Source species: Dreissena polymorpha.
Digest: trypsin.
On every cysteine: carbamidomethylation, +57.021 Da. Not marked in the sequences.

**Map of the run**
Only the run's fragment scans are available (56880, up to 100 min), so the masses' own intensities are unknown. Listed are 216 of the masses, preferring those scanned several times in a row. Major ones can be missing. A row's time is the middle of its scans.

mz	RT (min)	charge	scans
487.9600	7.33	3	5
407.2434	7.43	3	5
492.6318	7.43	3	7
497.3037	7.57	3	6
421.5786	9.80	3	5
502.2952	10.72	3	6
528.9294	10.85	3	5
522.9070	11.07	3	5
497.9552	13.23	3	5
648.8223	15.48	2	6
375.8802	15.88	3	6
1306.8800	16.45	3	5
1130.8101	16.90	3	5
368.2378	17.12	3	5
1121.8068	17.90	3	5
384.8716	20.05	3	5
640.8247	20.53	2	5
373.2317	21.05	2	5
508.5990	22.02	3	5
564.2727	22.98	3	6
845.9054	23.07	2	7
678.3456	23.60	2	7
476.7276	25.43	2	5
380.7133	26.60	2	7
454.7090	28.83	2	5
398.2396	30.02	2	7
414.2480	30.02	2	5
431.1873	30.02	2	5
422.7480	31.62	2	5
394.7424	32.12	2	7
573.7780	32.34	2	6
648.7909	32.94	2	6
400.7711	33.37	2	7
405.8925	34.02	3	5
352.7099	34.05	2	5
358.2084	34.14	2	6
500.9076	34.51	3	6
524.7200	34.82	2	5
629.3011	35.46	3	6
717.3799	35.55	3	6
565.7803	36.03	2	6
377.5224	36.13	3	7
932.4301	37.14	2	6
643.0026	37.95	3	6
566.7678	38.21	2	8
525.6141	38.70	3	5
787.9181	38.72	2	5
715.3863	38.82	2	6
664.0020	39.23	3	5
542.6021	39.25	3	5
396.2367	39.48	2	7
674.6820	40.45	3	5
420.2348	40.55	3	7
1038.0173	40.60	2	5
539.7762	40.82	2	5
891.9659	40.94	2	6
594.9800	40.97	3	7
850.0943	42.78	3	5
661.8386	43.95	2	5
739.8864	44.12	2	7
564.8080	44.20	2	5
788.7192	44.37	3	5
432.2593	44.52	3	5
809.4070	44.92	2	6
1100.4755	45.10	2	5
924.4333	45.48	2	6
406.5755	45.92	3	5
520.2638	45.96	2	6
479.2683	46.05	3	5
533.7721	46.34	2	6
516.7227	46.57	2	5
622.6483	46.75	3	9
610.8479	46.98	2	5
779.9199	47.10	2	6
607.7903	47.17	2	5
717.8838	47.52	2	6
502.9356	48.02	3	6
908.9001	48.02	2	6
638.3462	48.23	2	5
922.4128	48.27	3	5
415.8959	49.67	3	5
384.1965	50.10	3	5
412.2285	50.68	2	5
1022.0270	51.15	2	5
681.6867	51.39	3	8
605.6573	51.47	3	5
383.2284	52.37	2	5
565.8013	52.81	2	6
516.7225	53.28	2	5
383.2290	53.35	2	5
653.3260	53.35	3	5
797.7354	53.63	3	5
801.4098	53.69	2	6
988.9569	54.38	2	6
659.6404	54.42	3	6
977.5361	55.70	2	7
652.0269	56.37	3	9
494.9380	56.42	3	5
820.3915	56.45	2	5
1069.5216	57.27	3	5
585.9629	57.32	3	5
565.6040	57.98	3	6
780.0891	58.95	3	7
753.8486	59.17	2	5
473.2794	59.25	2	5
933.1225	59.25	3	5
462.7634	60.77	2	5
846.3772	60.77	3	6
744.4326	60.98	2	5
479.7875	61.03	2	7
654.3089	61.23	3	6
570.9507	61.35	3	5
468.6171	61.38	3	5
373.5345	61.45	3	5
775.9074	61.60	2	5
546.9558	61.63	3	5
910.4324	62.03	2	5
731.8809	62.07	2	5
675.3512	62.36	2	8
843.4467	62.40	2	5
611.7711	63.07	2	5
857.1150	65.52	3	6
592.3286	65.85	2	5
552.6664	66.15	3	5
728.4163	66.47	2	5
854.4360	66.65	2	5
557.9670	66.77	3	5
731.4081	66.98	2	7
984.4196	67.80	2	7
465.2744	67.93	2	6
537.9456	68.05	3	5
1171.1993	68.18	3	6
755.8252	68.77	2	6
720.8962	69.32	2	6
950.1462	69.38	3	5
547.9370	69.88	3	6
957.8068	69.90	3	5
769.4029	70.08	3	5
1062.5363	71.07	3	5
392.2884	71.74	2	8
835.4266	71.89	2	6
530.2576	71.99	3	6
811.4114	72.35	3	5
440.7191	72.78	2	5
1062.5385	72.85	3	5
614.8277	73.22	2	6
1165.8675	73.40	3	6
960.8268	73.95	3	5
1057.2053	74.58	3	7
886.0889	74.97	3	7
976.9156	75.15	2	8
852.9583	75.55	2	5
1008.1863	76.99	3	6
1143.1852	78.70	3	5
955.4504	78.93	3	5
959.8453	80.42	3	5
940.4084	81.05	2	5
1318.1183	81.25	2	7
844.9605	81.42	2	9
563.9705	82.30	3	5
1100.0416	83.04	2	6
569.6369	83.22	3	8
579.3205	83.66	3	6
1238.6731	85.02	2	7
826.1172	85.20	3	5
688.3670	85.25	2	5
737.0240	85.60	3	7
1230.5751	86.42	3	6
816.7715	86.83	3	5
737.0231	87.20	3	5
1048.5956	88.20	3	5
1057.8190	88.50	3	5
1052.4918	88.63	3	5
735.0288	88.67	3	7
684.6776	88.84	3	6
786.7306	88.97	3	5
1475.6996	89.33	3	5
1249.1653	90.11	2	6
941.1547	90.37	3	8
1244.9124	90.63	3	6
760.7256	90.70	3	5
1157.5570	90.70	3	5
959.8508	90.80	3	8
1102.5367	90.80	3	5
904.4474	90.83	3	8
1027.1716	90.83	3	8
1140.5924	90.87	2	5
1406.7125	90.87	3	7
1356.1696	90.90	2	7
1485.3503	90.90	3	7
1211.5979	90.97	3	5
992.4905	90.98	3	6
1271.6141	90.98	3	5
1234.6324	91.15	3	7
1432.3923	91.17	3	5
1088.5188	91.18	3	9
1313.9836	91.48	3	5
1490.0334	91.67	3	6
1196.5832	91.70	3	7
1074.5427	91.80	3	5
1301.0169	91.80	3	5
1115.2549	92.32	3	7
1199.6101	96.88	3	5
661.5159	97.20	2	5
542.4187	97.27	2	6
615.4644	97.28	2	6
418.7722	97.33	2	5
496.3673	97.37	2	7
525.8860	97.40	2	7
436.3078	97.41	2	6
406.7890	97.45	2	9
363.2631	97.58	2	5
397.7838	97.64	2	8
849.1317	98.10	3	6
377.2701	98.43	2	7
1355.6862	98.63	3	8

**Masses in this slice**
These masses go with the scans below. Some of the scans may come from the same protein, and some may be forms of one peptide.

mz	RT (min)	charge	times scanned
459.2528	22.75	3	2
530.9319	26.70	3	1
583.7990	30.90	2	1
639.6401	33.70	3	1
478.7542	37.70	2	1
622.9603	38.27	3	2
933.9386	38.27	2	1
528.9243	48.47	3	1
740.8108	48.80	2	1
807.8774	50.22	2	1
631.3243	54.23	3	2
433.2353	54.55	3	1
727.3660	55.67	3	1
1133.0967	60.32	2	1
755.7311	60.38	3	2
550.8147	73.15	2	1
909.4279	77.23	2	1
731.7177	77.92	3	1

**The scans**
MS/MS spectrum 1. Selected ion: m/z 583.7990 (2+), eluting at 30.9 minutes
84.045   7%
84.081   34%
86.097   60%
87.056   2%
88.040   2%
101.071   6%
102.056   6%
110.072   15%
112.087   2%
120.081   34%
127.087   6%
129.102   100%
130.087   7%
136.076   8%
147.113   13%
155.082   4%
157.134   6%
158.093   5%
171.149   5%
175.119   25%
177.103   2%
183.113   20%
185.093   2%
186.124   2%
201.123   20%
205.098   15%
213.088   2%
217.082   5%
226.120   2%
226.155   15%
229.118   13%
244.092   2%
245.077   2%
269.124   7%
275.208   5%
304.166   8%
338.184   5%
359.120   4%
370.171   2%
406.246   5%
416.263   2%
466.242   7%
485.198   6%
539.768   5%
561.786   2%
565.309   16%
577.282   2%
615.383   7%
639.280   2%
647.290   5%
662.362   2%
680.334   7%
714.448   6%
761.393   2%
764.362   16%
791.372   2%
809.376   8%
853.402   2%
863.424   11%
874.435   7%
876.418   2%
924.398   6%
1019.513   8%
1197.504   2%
Peptide: FGVVNEDMKK (prob. 0.99)
Peak assignments: y_1-H2O+ 129.102, K-NH3 immonium 84.081, F immonium 120.081, y_6+ 764.362, b_2+ 205.098, y_1+ 147.113, y_7+ 863.424, b_3+ 304.166, y_9+ 1019.513, y_1-NH3+ 130.087, E-H2O immonium 84.045, E immonium 102.056, y_3+ 406.246, y_2+ 275.208, a_2+ 177.103, N immonium 87.056, D immonium 88.040

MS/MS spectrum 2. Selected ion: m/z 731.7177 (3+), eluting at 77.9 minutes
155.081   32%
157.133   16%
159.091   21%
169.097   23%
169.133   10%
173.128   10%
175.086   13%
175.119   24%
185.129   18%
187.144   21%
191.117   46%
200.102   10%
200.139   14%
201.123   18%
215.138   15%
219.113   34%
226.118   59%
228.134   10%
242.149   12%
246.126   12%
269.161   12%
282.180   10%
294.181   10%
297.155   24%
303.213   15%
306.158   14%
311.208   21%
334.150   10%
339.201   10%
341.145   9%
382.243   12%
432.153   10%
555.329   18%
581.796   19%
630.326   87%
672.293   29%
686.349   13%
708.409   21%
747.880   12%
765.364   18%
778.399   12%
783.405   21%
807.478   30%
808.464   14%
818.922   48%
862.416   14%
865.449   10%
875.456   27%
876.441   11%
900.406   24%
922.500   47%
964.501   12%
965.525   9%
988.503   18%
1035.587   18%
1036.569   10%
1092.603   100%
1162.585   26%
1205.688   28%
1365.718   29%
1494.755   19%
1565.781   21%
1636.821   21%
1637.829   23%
Peptide: FAGPAIAAECIGLDVYRLEK (prob. 0.99)
Peak assignments: y_9+ 1092.603, int AGP 226.118, y_14++ 818.922, y_7+ 922.500, a_2+ 191.117, b_2+ 219.113, y_6+ 807.478, y_11+ 1365.718, y_10+ 1205.688, y_15++ 875.456, int AGPA 297.155, y_14+ iso1 1637.829, y_14+ 1636.821, y_5+ 708.409, y_13++ 783.405, y_13+ 1565.781, y_12+ 1494.755, y_8+ 1035.587, y_12++ 747.880, int GPAI 339.201, int AAEC 432.153, int PAI 282.180

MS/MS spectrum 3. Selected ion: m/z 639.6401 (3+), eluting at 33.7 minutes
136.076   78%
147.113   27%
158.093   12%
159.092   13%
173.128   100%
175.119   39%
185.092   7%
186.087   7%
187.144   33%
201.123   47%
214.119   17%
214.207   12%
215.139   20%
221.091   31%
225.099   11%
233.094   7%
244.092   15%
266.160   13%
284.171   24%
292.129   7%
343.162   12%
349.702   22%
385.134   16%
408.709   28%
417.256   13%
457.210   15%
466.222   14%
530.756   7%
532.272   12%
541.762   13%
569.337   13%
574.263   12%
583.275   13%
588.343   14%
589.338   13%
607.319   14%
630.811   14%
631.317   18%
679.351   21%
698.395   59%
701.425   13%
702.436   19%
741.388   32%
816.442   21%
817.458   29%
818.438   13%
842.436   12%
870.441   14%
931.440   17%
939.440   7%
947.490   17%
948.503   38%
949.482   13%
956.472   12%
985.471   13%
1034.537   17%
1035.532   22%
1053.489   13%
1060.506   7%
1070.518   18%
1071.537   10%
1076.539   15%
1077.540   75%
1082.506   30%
Peptide: YGANVNEVNNTGDTALHK (prob. 0.99)
Peak assignments: Y immonium 136.076, y_7+ 741.388, b_2+ 221.091, y_1+ 147.113, y_2+ 284.171, y_10+ 1070.518, y_2-H2O+ 266.160, y_5+ 569.337, y_10-NH3+ 1053.489, y_8+ 842.436, y_9+ 956.472, int VNE 343.162, y_9-NH3+ 939.440, b_3+ 292.129

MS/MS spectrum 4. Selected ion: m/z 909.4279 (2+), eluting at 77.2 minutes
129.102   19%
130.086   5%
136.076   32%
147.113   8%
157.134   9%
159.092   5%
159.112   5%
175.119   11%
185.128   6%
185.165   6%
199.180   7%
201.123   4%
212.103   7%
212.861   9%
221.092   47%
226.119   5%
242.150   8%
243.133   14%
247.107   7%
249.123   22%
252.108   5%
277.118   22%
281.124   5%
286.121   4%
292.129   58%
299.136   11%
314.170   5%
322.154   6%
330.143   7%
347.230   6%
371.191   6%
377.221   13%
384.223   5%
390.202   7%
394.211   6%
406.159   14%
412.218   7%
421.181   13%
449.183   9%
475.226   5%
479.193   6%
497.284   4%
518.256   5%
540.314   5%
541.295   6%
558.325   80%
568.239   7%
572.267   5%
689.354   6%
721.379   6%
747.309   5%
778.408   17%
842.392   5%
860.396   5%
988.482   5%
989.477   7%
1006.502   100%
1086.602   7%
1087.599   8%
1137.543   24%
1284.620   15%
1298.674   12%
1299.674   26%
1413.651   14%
Peptide: YGAIEFMPMGYPNSIK (prob. 0.90)
Peak assignments: y_9+ 1006.502, y_5+ 558.325, b_3+ 292.129, b_2+ 221.092, Y immonium 136.076, y_10+ 1137.543, int EF-CO 249.123, int EF 277.118, y_1-H2O+ 129.102, y_7+ 778.408, y_11+ 1284.620, int IE 243.133, y_12+ 1413.651, int PNS 299.136, int AI-CO 157.134, int PMGY 449.183, int GAI 242.150, y_1+ 147.113, int IEF 390.202, int PN 212.103, int PNSI 412.218, y_9-NH3+ 989.477, int AI 185.128, y_3+ 347.230, y_5-NH3+ 541.295, int GAIE 371.191, y_5-H2O+ 540.314, int AIE 314.170, y_9-H2O+ 988.482, int PNS-H2O 281.124, y_1-NH3+ 130.086, int PMG 286.121, int SI 201.123

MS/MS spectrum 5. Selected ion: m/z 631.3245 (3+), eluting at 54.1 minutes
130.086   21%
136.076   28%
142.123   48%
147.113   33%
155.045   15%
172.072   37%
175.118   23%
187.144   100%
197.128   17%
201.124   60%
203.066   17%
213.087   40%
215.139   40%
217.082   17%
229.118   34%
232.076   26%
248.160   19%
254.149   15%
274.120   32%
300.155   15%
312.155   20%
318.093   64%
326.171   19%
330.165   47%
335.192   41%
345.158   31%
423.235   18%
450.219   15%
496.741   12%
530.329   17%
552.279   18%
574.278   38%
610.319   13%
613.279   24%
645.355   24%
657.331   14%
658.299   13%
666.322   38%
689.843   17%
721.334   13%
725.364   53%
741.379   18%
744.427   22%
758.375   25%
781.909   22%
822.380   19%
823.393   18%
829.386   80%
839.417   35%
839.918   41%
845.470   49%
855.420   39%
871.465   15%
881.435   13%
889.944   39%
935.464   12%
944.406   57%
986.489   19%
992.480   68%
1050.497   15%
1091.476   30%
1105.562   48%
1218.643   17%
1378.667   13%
Peptide: ITDIACLLHNKYDSTK (prob. 0.99)
Peak assignments: a_2+ 187.144, y_8+ 992.480, int DI-CO 201.124, y_12++ 725.364, y_9+ 1105.562, b_3+ 330.165, y_14++ iso1 839.918, y_3+ 335.192, b_2+ 215.139, y_15++ 889.944, y_7+ 855.420, y_14++ 839.417, int DI 229.118, y_1+ 147.113, int CL 274.120, int IAC 345.158, Y immonium 136.076, int AC 232.076, y_5+ 613.279, y_13++ 781.909, y_1-NH3+ 130.086, b_3-H2O+ 312.155, y_2+ 248.160, y_6+ 741.379, y_11++ 689.843, int TD 217.082, b_2-H2O+ 197.128, int DS 203.066, y_10+ 1218.643, y_4+ 450.219, int DIA 300.155, y_15-NH3++ 881.435, y_11+ 1378.667, y_8++ 496.741
Probably co-isolated: GNFDYNEFTR (2+, m/z 631.78): b_2+ 172.072, y_1+ 175.118, y_3+ 423.235, y_4+ 552.279, y_5+ 666.322, y_6+ 829.386, y_7+ 944.406, y_8+ 1091.476

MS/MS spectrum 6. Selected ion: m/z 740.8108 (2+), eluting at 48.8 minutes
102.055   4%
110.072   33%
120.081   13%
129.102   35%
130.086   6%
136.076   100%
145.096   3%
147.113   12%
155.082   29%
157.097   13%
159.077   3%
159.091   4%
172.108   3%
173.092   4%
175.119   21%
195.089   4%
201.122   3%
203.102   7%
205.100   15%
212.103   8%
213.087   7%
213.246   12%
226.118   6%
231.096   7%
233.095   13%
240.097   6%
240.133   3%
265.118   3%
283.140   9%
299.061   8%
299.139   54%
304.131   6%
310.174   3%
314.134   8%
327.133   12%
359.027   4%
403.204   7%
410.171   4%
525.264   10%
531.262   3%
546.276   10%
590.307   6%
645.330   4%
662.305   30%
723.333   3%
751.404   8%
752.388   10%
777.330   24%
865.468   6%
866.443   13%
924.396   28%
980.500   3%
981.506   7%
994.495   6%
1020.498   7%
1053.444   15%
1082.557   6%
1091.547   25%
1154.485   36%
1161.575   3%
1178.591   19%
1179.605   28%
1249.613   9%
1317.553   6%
Peptide: YYTEFDMQNNR (prob. 0.99)
Peak assignments: Y immonium 136.076, a_2+ 299.139, y_9+ 1154.485, y_5+ 662.305, y_7+ 924.396, y_6+ 777.330, y_1+ 175.119, y_8+ 1053.444, F immonium 120.081, b_2+ 327.133, int TE 231.096, int TE-CO 203.102, y_3+ 403.204, int TE-H2O 213.087, y_10+ 1317.553, E immonium 102.055, b_3-H2O+ 410.171, y_4+ 531.262, int YT 265.118

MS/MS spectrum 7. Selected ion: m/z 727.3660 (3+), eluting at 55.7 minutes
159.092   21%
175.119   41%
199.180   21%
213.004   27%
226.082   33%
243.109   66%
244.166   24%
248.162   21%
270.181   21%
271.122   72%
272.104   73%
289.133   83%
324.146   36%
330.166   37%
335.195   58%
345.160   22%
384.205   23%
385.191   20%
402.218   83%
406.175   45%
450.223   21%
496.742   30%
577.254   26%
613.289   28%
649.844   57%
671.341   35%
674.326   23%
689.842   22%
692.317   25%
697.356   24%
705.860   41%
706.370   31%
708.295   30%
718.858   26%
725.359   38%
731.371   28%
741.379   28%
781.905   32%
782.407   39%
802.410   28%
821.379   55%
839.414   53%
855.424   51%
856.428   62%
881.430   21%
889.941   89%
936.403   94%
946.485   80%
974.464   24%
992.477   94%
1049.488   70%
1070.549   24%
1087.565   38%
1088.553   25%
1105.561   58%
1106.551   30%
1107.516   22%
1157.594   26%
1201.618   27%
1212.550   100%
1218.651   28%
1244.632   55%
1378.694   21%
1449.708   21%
Relative to scan 5, this peptide measures about 288.12 Da heavier. The peaks in common include that scan's y_9+, y_10+, y_11+, y_11++, y_12++, y_13++, y_14++ and y_15++.
Peptide: CKITDIACLLHNKYDSTK (prob. 0.99)
Peak assignments: y_8+ 992.477, y_15++ 889.941, b_3+ 402.218, b_2+ 289.133, y_16++ 946.485, b_2-NH3+ 272.104, b_2-H2O+ 271.122, y_3+ 335.195, y_9+ 1105.561, y_14++ 839.414, y_7+ 855.424, y_13++ iso1 782.407, y_12++ 725.359, y_9-H2O+ 1087.565, int ITD 330.166, y_13++ 781.905, y_8++ 496.742, y_10+ 1218.651, y_6+ 741.379, b_7+ 802.410, y_5+ 613.289, b_6+ 731.371, y_10-NH3+ 1201.618, y_9-NH3+ 1088.553, y_8-H2O+ 974.464, b_3-H2O+ 384.205, y_11++ 689.842, int IAC 345.160, y_12+ 1449.708, y_2+ 248.162, y_15-NH3++ 881.430, y_4+ 450.223, y_11+ 1378.694, y_3-H2O++ 159.092, b_3-NH3+ 385.191

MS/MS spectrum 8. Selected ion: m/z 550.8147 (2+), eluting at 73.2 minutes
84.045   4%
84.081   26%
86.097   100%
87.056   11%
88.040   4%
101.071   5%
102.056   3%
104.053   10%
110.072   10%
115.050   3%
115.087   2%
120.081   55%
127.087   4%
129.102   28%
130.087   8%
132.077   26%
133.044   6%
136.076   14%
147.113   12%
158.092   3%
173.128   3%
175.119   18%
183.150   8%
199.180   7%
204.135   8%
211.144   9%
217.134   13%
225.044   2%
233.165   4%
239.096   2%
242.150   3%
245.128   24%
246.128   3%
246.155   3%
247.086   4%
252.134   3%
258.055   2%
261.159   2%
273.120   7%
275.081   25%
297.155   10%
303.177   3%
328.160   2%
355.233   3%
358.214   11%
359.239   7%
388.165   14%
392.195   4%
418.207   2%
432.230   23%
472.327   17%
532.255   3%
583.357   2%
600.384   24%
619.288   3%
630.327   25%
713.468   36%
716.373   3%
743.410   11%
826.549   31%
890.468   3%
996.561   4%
Peptide: NCLLQILAR (prob. 0.99)
Peak assignments: L/I immonium 86.097, y_6+ 713.468, y_7+ 826.549, b_2+ 275.081, y_5+ 600.384, y_1+ 175.119, y_4+ 472.327, b_3+ 388.165, a_1+ 87.056, y_3+ 359.239, C(cam) immonium 133.044, Q immonium 101.071, Q-NH3 immonium 84.045, a_2+ 247.086, y_1-NH3+ 158.092, int LLQ 355.233, int LQ 242.150, y_2+ 246.155, y_5-NH3+ 583.357, b_2-NH3+ 258.055

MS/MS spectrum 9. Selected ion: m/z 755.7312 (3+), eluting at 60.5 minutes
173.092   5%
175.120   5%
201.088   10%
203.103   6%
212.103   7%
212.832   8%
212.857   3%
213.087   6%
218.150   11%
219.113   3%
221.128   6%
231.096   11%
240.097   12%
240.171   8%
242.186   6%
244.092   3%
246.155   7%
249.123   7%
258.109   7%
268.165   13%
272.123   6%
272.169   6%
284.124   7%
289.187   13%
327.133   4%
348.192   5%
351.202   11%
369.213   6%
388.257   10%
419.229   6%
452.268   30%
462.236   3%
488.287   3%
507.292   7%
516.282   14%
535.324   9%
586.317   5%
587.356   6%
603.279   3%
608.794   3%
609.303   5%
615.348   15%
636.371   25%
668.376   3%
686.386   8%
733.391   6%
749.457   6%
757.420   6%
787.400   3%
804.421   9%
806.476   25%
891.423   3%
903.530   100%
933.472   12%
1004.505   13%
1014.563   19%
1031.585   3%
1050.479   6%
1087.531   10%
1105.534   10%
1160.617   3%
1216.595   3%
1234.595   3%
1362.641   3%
Peptide: IKDQTFAEATEQPGITFVAAK (prob. 0.99)
Peak assignments: y_9+ 903.530, y_9++ 452.268, y_8+ 806.476, y_6+ 636.371, y_10-NH3+ 1014.563, int PGITFV 615.348, int PGITF 516.282, y_3+ 289.187, y_5++ 268.165, b_9+ 1004.505, int EQ-H2O 240.097, b_8+ 933.472, int TE 231.096, y_2+ 218.150, y_4+ 388.257, b_10-H2O+ 1087.531, b_10+ 1105.534, int AE 201.088, b_7+ 804.421, y_5+ 535.324, int TF 249.123, int EQ 258.109, y_10-H2O++ 507.292, b_6+ 733.391, int TE-CO 203.103, y_7+ 749.457, int TF-CO 221.128, b_2+ 242.186, int GITF 419.229, int AEA 272.123, int PGIT 369.213, int TE-H2O 213.087, int TFV 348.192, int AT 173.092, b_5+ 586.317, int DQ 244.092, int FA 219.113, b_12+ 1362.641, b_11-H2O++ 608.794, b_11-H2O+ 1216.595, b_11+ 1234.595, y_10+ 1031.585, y_11+ 1160.617, b_7-NH3+ 787.400

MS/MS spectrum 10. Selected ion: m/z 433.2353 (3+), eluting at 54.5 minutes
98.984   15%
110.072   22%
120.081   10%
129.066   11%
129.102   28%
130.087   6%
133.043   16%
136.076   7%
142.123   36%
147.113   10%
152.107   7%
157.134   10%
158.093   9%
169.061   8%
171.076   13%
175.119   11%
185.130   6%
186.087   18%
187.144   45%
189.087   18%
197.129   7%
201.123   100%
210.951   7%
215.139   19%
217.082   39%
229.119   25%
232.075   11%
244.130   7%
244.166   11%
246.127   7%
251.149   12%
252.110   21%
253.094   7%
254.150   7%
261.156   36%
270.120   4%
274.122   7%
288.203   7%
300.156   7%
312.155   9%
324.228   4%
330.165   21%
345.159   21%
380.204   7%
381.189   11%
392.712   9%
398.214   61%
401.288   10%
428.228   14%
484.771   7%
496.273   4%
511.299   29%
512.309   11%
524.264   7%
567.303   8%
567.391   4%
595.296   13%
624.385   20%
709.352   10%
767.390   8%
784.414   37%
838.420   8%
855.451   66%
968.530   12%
Relative to scan 5, the neutral mass is about 594.27 Da lighter. Recurring here: that scan's b_2+, b_3+ and y_1+. Shifted by that mass: that scan's y_7+ to 261.156 (y_2+ here), y_8+ to 398.214 (y_3+ here), y_9+ to 511.299 (y_4+ here), y_10+ to 624.385 (y_5+ here), y_11+ to 784.414 (y_6+ here).
Peptide: ITDIACLLHNK (prob. 0.99)
Peak assignments: int DI-CO 201.123, y_7+ 855.451, y_3+ 398.214, a_2+ 187.144, int TD 217.082, y_6+ 784.414, y_2+ 261.156, y_4+ 511.299, y_1-H2O+ 129.102, int DI 229.119, H immonium 110.072, int HN 252.110, int IAC 345.159, b_3+ 330.165, y_5+ 624.385, b_2+ 215.139, int TD-CO 189.087, C(cam) immonium 133.043, y_7++ 428.228, y_8+ 968.530, int LH 251.149, y_3-NH3+ 381.189, int AC 232.075, y_1+ 147.113, int IA-CO 157.134, b_3-H2O+ 312.155, y_6++ 392.712, y_6-NH3+ 767.390, y_7-NH3+ 838.420, int CL-CO 246.127, int CL 274.122, y_8++ 484.771, y_2-NH3+ 244.130, int CLLH 524.264, y_3-H2O+ 380.204, int DIA 300.156, b_2-H2O+ 197.129, y_1-NH3+ 130.087, int IA 185.130, b_5-H2O+ 496.273

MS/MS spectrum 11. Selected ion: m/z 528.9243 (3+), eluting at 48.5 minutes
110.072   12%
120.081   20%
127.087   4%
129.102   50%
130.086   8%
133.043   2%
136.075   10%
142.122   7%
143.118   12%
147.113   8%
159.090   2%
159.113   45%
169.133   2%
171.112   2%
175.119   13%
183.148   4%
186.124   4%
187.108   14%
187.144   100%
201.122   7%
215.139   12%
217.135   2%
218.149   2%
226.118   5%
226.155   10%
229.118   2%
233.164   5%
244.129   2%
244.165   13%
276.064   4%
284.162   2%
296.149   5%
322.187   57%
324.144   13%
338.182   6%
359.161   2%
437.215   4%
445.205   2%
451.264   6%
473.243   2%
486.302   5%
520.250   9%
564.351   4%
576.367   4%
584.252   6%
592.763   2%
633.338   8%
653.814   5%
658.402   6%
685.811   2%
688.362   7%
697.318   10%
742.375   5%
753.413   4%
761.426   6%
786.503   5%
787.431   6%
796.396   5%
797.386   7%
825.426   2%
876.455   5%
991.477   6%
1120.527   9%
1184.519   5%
Peptide: TISVEDDKIM[+15.9949]DFR (prob. 0.99)
Peak assignments: a_2+ 187.144, y_2+ 322.187, F immonium 120.081, y_1+ 175.119, b_2+ 215.139, b_12-NH3++ 697.318, y_4-CH4SO+ 520.250, y_9-CH4SO+ 1120.527, y_5-CH4SO+ 633.338, y_8-CH4SO+ 991.477, y_4+ 584.252, y_6-CH4SO+ 761.426, y_7-CH4SO+ 876.455, y_9+ 1184.519, y_11-CH4SO++ 653.814, y_3+ 437.215, y_6+ 825.426, b_3-H2O+ 284.162, y_9++ 592.763, y_11++ 685.811

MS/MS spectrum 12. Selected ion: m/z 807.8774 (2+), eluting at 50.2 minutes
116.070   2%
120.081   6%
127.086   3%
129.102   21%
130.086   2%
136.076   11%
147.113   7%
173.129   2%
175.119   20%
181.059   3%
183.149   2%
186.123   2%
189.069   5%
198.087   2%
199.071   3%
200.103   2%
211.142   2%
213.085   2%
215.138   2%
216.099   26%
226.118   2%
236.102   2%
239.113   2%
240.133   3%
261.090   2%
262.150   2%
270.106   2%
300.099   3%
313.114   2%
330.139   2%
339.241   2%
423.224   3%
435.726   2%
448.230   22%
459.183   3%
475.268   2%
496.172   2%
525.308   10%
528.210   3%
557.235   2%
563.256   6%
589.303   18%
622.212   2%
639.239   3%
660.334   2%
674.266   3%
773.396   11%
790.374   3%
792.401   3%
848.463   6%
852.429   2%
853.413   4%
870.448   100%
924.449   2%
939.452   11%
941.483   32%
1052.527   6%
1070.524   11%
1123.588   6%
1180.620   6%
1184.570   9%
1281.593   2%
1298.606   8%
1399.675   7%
Peptide: SQTNNEAPPIDWSR (prob. 0.99)
Peak assignments: y_7+ 870.448, y_8+ 941.483, b_2+ 216.099, y_3+ 448.230, y_1+ 175.119, y_9+ 1070.524, y_6+ 773.396, y_10+ 1184.570, y_11+ 1298.606, y_12+ 1399.675, y_9-H2O+ 1052.527, y_4+ 563.256, y_7-NH3+ 853.413, int TNNE 459.183, int PPID 423.224, b_5-NH3+ 528.210, b_2-NH3+ 199.071, b_6+ 674.266, y_7-H2O+ 852.429, int TNN 330.139, y_8-NH3+ 924.449, y_2+ 262.150, y_7++ 435.726, y_11-NH3+ 1281.593, int PI-CO 183.149, int PI 211.142, b_2-H2O+ 198.087

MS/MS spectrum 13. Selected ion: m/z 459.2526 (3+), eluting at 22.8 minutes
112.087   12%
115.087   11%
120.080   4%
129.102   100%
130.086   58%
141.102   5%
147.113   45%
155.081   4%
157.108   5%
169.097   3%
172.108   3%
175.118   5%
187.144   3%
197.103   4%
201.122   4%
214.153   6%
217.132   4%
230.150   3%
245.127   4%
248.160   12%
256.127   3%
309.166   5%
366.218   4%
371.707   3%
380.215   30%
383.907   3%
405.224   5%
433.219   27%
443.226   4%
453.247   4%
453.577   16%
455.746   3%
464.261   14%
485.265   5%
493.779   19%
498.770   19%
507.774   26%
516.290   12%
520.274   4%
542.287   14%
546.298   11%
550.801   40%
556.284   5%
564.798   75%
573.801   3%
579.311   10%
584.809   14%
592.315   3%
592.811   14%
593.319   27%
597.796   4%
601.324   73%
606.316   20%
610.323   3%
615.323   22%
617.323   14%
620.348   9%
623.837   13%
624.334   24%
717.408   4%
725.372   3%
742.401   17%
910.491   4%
Peptide: RFELGRPASNTK (prob. 0.99)
Peak assignments: y_1-H2O+ 129.102, b_10++ 564.798, y_11-H2O++ 601.324, y_1-NH3+ 130.086, y_1+ 147.113, b_6++ 380.215, b_3+ 433.219, b_9++ 507.774, b_11++ 615.323, b_11-H2O++ 606.316, b_9-H2O++ 498.770, b_6-NH3+ 742.401, precursor-NH3+++ 453.577, y_6+ 617.323, b_8++ 464.261, R-NH3 immonium 112.087, y_2+ 248.160, b_4+ 546.298, int PA-CO 141.102, y_6++ 309.166, b_10-NH3++ 556.284, a_3+ 405.224, b_8-NH3+ 910.491, F immonium 120.080, y_5+ 520.274, precursor-H2O+++ 453.247, y_2-H2O+ 230.150, int PA 169.097, b_6-NH3++ 371.707, y_11++ 610.323, b_8-NH3++ 455.746, int PAS 256.127

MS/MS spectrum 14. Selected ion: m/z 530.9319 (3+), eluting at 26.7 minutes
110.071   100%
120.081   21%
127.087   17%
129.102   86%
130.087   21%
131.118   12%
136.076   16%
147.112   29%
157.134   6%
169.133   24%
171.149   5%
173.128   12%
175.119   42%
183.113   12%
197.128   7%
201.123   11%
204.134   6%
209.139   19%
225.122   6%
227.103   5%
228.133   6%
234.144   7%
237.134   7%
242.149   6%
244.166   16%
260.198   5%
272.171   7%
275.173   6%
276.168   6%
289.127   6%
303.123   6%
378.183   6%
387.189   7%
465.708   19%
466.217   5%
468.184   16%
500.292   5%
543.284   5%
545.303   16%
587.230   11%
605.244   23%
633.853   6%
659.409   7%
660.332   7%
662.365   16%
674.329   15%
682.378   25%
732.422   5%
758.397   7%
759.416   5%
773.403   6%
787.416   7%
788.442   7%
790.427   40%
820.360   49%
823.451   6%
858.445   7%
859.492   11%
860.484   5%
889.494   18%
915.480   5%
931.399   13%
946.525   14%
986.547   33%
Peptide: HTNDHPVQCIITR (prob. 0.99)
Peak assignments: H immonium 110.071, y_1+ 175.119, y_6+ 790.427, y_8+ 986.547, b_5+ 605.244, y_7+ 889.494, y_5+ 662.365, b_4+ 468.184, b_5-H2O+ 587.230, y_6-NH3+ 773.403, y_2+ 276.168, b_5++ 303.123

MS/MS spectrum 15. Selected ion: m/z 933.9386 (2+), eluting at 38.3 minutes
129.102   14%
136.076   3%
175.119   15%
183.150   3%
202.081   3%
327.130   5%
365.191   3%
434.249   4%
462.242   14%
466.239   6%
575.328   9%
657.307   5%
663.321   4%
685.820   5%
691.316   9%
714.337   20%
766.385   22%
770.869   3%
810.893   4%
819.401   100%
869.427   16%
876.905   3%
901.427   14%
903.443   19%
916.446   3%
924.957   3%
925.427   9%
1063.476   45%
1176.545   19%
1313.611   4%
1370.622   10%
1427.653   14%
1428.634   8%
Peptide: NDPLGGHICHGGSVGFSR (prob. 0.99)
Peak assignments: y_16++ 819.401, y_10+ 1063.476, y_8+ 766.385, y_14++ 714.337, y_11+ 1176.545, y_9+ 903.443, y_1+ 175.119, y_14+ 1427.653, int PLGGH 462.242, y_13+ 1370.622, int PLGGHI 575.328, b_7+ 691.316, precursor-NH3++ 925.427, y_4+ 466.239, y_13++ 685.820, y_12++ 657.307, b_3+ 327.130, y_12+ 1313.611, y_16-NH3++ 810.893, a_7+ 663.321, y_15++ 770.869, y_17++ 876.905, int LGGH 365.191, a_2+ 202.081

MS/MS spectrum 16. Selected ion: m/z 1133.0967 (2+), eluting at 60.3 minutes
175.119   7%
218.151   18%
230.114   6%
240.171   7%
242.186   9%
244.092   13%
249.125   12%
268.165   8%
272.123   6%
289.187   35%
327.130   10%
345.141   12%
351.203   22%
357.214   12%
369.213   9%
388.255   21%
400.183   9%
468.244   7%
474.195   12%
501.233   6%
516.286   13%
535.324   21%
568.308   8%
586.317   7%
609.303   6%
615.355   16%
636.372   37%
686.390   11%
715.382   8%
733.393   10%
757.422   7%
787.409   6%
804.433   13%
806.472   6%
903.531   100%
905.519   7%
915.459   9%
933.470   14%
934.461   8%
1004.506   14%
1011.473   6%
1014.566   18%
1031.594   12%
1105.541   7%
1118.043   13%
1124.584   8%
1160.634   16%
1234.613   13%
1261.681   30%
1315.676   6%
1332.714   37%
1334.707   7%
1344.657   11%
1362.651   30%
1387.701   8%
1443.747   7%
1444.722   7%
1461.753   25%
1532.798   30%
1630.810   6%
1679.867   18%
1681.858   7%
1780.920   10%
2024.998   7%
The same neutral mass as scan 9, in a different charge state and at about the same time. Recurring here: that scan's y_3+, y_4+, y_5+, y_6+, y_8+, y_9+, y_10+ and y_11+.
Peptide: IKDQTFAEATEQPGITFVAAK (prob. 0.99)
Peak assignments: y_9+ 903.531, y_6+ 636.372, y_13+ 1332.714, y_3+ 289.187, y_12+ 1261.681, b_12+ 1362.651, y_15+ 1532.798, y_14+ 1461.753, y_5+ 535.324, y_4+ 388.255, y_2+ 218.151, y_16+ 1679.867, y_10-NH3+ 1014.566, y_11+ 1160.634, int PGITFV 615.355, b_8+ 933.470, b_9+ 1004.506, int DQ 244.092, b_7+ 804.433, b_11+ 1234.613, int PGITF 516.286, y_10+ 1031.594, int TF 249.125, int DQT 345.141, b_3+ 357.214, b_12-H2O+ 1344.657, b_6+ 733.393, y_17+ 1780.920, int DQT-H2O 327.130, b_2+ 242.186, int PGIT 369.213, b_8-H2O+ 915.459, b_5-H2O+ 568.308, int PGI 268.165, precursor-NH3++ 1124.584, b_6-H2O+ 715.382, b_10+ 1105.541, y_14-H2O+ 1443.747, y_14-NH3+ 1444.722, b_4-NH3+ 468.244, b_5+ 586.317, b_7-NH3+ 787.409, y_13-NH3+ 1315.676, y_8+ 806.472, int AEA 272.123, int QT 230.114

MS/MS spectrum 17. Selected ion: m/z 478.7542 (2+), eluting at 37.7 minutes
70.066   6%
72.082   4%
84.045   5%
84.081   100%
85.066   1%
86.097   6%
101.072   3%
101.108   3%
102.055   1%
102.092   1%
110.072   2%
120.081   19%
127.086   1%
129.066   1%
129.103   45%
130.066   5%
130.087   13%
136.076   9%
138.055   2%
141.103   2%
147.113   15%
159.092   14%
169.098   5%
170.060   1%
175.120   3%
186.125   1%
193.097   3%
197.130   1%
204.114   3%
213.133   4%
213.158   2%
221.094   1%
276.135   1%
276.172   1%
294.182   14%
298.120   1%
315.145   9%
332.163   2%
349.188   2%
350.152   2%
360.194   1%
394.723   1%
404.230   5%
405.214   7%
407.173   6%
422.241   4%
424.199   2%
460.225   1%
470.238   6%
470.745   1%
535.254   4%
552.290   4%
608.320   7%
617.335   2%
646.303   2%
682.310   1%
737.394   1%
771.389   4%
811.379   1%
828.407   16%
Peptide: KGYWQFK (prob. 0.99)
Peak assignments: K-NH3 immonium 84.081, y_1-H2O+ 129.103, F immonium 120.081, y_6+ 828.407, y_1+ 147.113, y_2+ 294.182, W immonium 159.092, y_1-NH3+ 130.087, Y immonium 136.076, y_4+ 608.320, y_3-NH3+ 405.214, int GYW 407.173, precursor-NH3++ 470.238, y_3-H2O+ 404.230, b_2-NH3+ 169.098, Q-NH3 immonium 84.045, y_3+ 422.241, y_5+ 771.389, a_1+ 101.108, Q immonium 101.072, b_5-NH3+ 646.303, b_3+ 349.188, y_2-H2O+ 276.172, b_2+ 186.125, y_6-NH3+ 811.379

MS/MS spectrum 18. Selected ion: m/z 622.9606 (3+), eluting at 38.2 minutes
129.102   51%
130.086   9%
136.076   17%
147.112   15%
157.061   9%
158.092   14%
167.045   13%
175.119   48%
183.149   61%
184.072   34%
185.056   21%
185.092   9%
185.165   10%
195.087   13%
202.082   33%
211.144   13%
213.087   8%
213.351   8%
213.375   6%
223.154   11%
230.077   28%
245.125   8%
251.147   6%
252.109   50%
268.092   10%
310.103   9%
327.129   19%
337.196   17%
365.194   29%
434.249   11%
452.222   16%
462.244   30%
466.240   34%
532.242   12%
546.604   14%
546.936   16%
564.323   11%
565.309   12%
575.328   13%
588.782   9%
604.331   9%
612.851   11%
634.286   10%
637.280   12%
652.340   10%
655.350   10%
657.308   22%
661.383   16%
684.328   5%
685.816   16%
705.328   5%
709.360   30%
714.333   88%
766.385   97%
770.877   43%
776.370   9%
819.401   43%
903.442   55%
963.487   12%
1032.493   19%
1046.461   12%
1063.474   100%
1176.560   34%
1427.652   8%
The same neutral mass as scan 15, at another charge and at about the same time. Shared peaks include scan 15's y_10+, y_11+, y_12++, y_13++, y_14+, y_14++, y_15++ and y_16++.
Peptide: NDPLGGHICHGGSVGFSR (prob. 0.99)
Peak assignments: y_10+ 1063.474, y_8+ 766.385, y_14++ 714.333, int PL-CO 183.149, y_9+ 903.442, int GGH 252.109, y_1+ 175.119, y_15++ 770.877, y_16++ 819.401, y_4+ 466.240, y_11+ 1176.560, a_2+ 202.082, y_7+ 709.360, int PLGGH 462.244, int LGGH 365.194, b_2+ 230.077, y_12++ 657.308, b_3+ 327.129, y_16+++ iso1 546.936, y_9++ 452.222, y_13++ 685.816, y_1-NH3+ 158.092, y_16+++ 546.604, int PL 211.144, int GH 195.087, int PLGGHI 575.328, y_10++ 532.242, y_5+ 565.309, y_6+ 652.340, b_3-NH3+ 310.103, int DP-CO 185.092, y_11++ 588.782, y_2-NH3+ 245.125, int DP 213.087, y_14+ 1427.652, y_14-H2O++ 705.328

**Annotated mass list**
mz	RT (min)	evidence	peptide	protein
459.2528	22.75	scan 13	RFELGRPASNTK	40S ribosomal protein S8 (A0A9D4SBX3)
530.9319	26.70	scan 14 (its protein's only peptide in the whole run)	HTNDHPVQCIITR	RING-type E3 ubiquitin transferase (A0A9D4ETF6) (rests on one peptide)
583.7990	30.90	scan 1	FGVVNEDMKK	SAP domain-containing protein (A0A9D4J527)
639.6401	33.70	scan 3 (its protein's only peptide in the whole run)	YGANVNEVNNTGDTALHK	Uncharacterized protein (A0A9D4MHX8) (rests on one peptide)
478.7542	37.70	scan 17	KGYWQFK	Peptidase A1 domain-containing protein (A0A9D4S1U7)
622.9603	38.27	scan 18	NDPLGGHICHGGSVGFSR	Aldose 1-epimerase (A0A9D4KT75)
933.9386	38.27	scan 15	NDPLGGHICHGGSVGFSR	Aldose 1-epimerase (A0A9D4KT75)
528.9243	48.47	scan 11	TISVEDDKIM[+15.9949]DFR	Aldose 1-epimerase (A0A9D4KT75)
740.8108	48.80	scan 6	YYTEFDMQNNR	Peptidase A1 domain-containing protein (A0A9D4S1U7)
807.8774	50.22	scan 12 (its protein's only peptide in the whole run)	SQTNNEAPPIDWSR	FAD/NAD(P)-binding domain-containing protein (A0A9D4K8C9) (rests on one peptide)
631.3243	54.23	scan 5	ITDIACLLHNKYDSTK	Peptidase A1 domain-containing protein (A0A9D4S1U7)
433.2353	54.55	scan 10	ITDIACLLHNK	Peptidase A1 domain-containing protein (A0A9D4S1U7)
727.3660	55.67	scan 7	CKITDIACLLHNKYDSTK	Peptidase A1 domain-containing protein (A0A9D4S1U7)
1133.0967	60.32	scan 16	IKDQTFAEATEQPGITFVAAK	Peptidase A1 domain-containing protein (A0A9D4S1U7)
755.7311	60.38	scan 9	IKDQTFAEATEQPGITFVAAK	Peptidase A1 domain-containing protein (A0A9D4S1U7)
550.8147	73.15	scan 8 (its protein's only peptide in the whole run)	NCLLQILAR	PH domain-containing protein (A0A9D4HCZ6) (rests on one peptide)
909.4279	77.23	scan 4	YGAIEFMPMGYPNSIK	Aldose 1-epimerase (A0A9D4KT75)
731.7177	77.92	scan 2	FAGPAIAAECIGLDVYRLEK	Integral membrane protein 2 (A0A9D4FZT3)

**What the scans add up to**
- Scans 4, 11, 15 and 18: 3 peptides of Aldose 1-epimerase (DPMN_086920, A0A9D4KT75). These scans cover residues 101-118, 218-230 and 311-326 of its 353 residues.
- Scans 5, 6, 7, 9, 10, 16 and 17: 6 peptides of Peptidase A1 domain-containing protein (DPMN_011432, A0A9D4S1U7). These scans cover residues 101-118, 154-174, 247-253 and 372-382 of its 418 residues.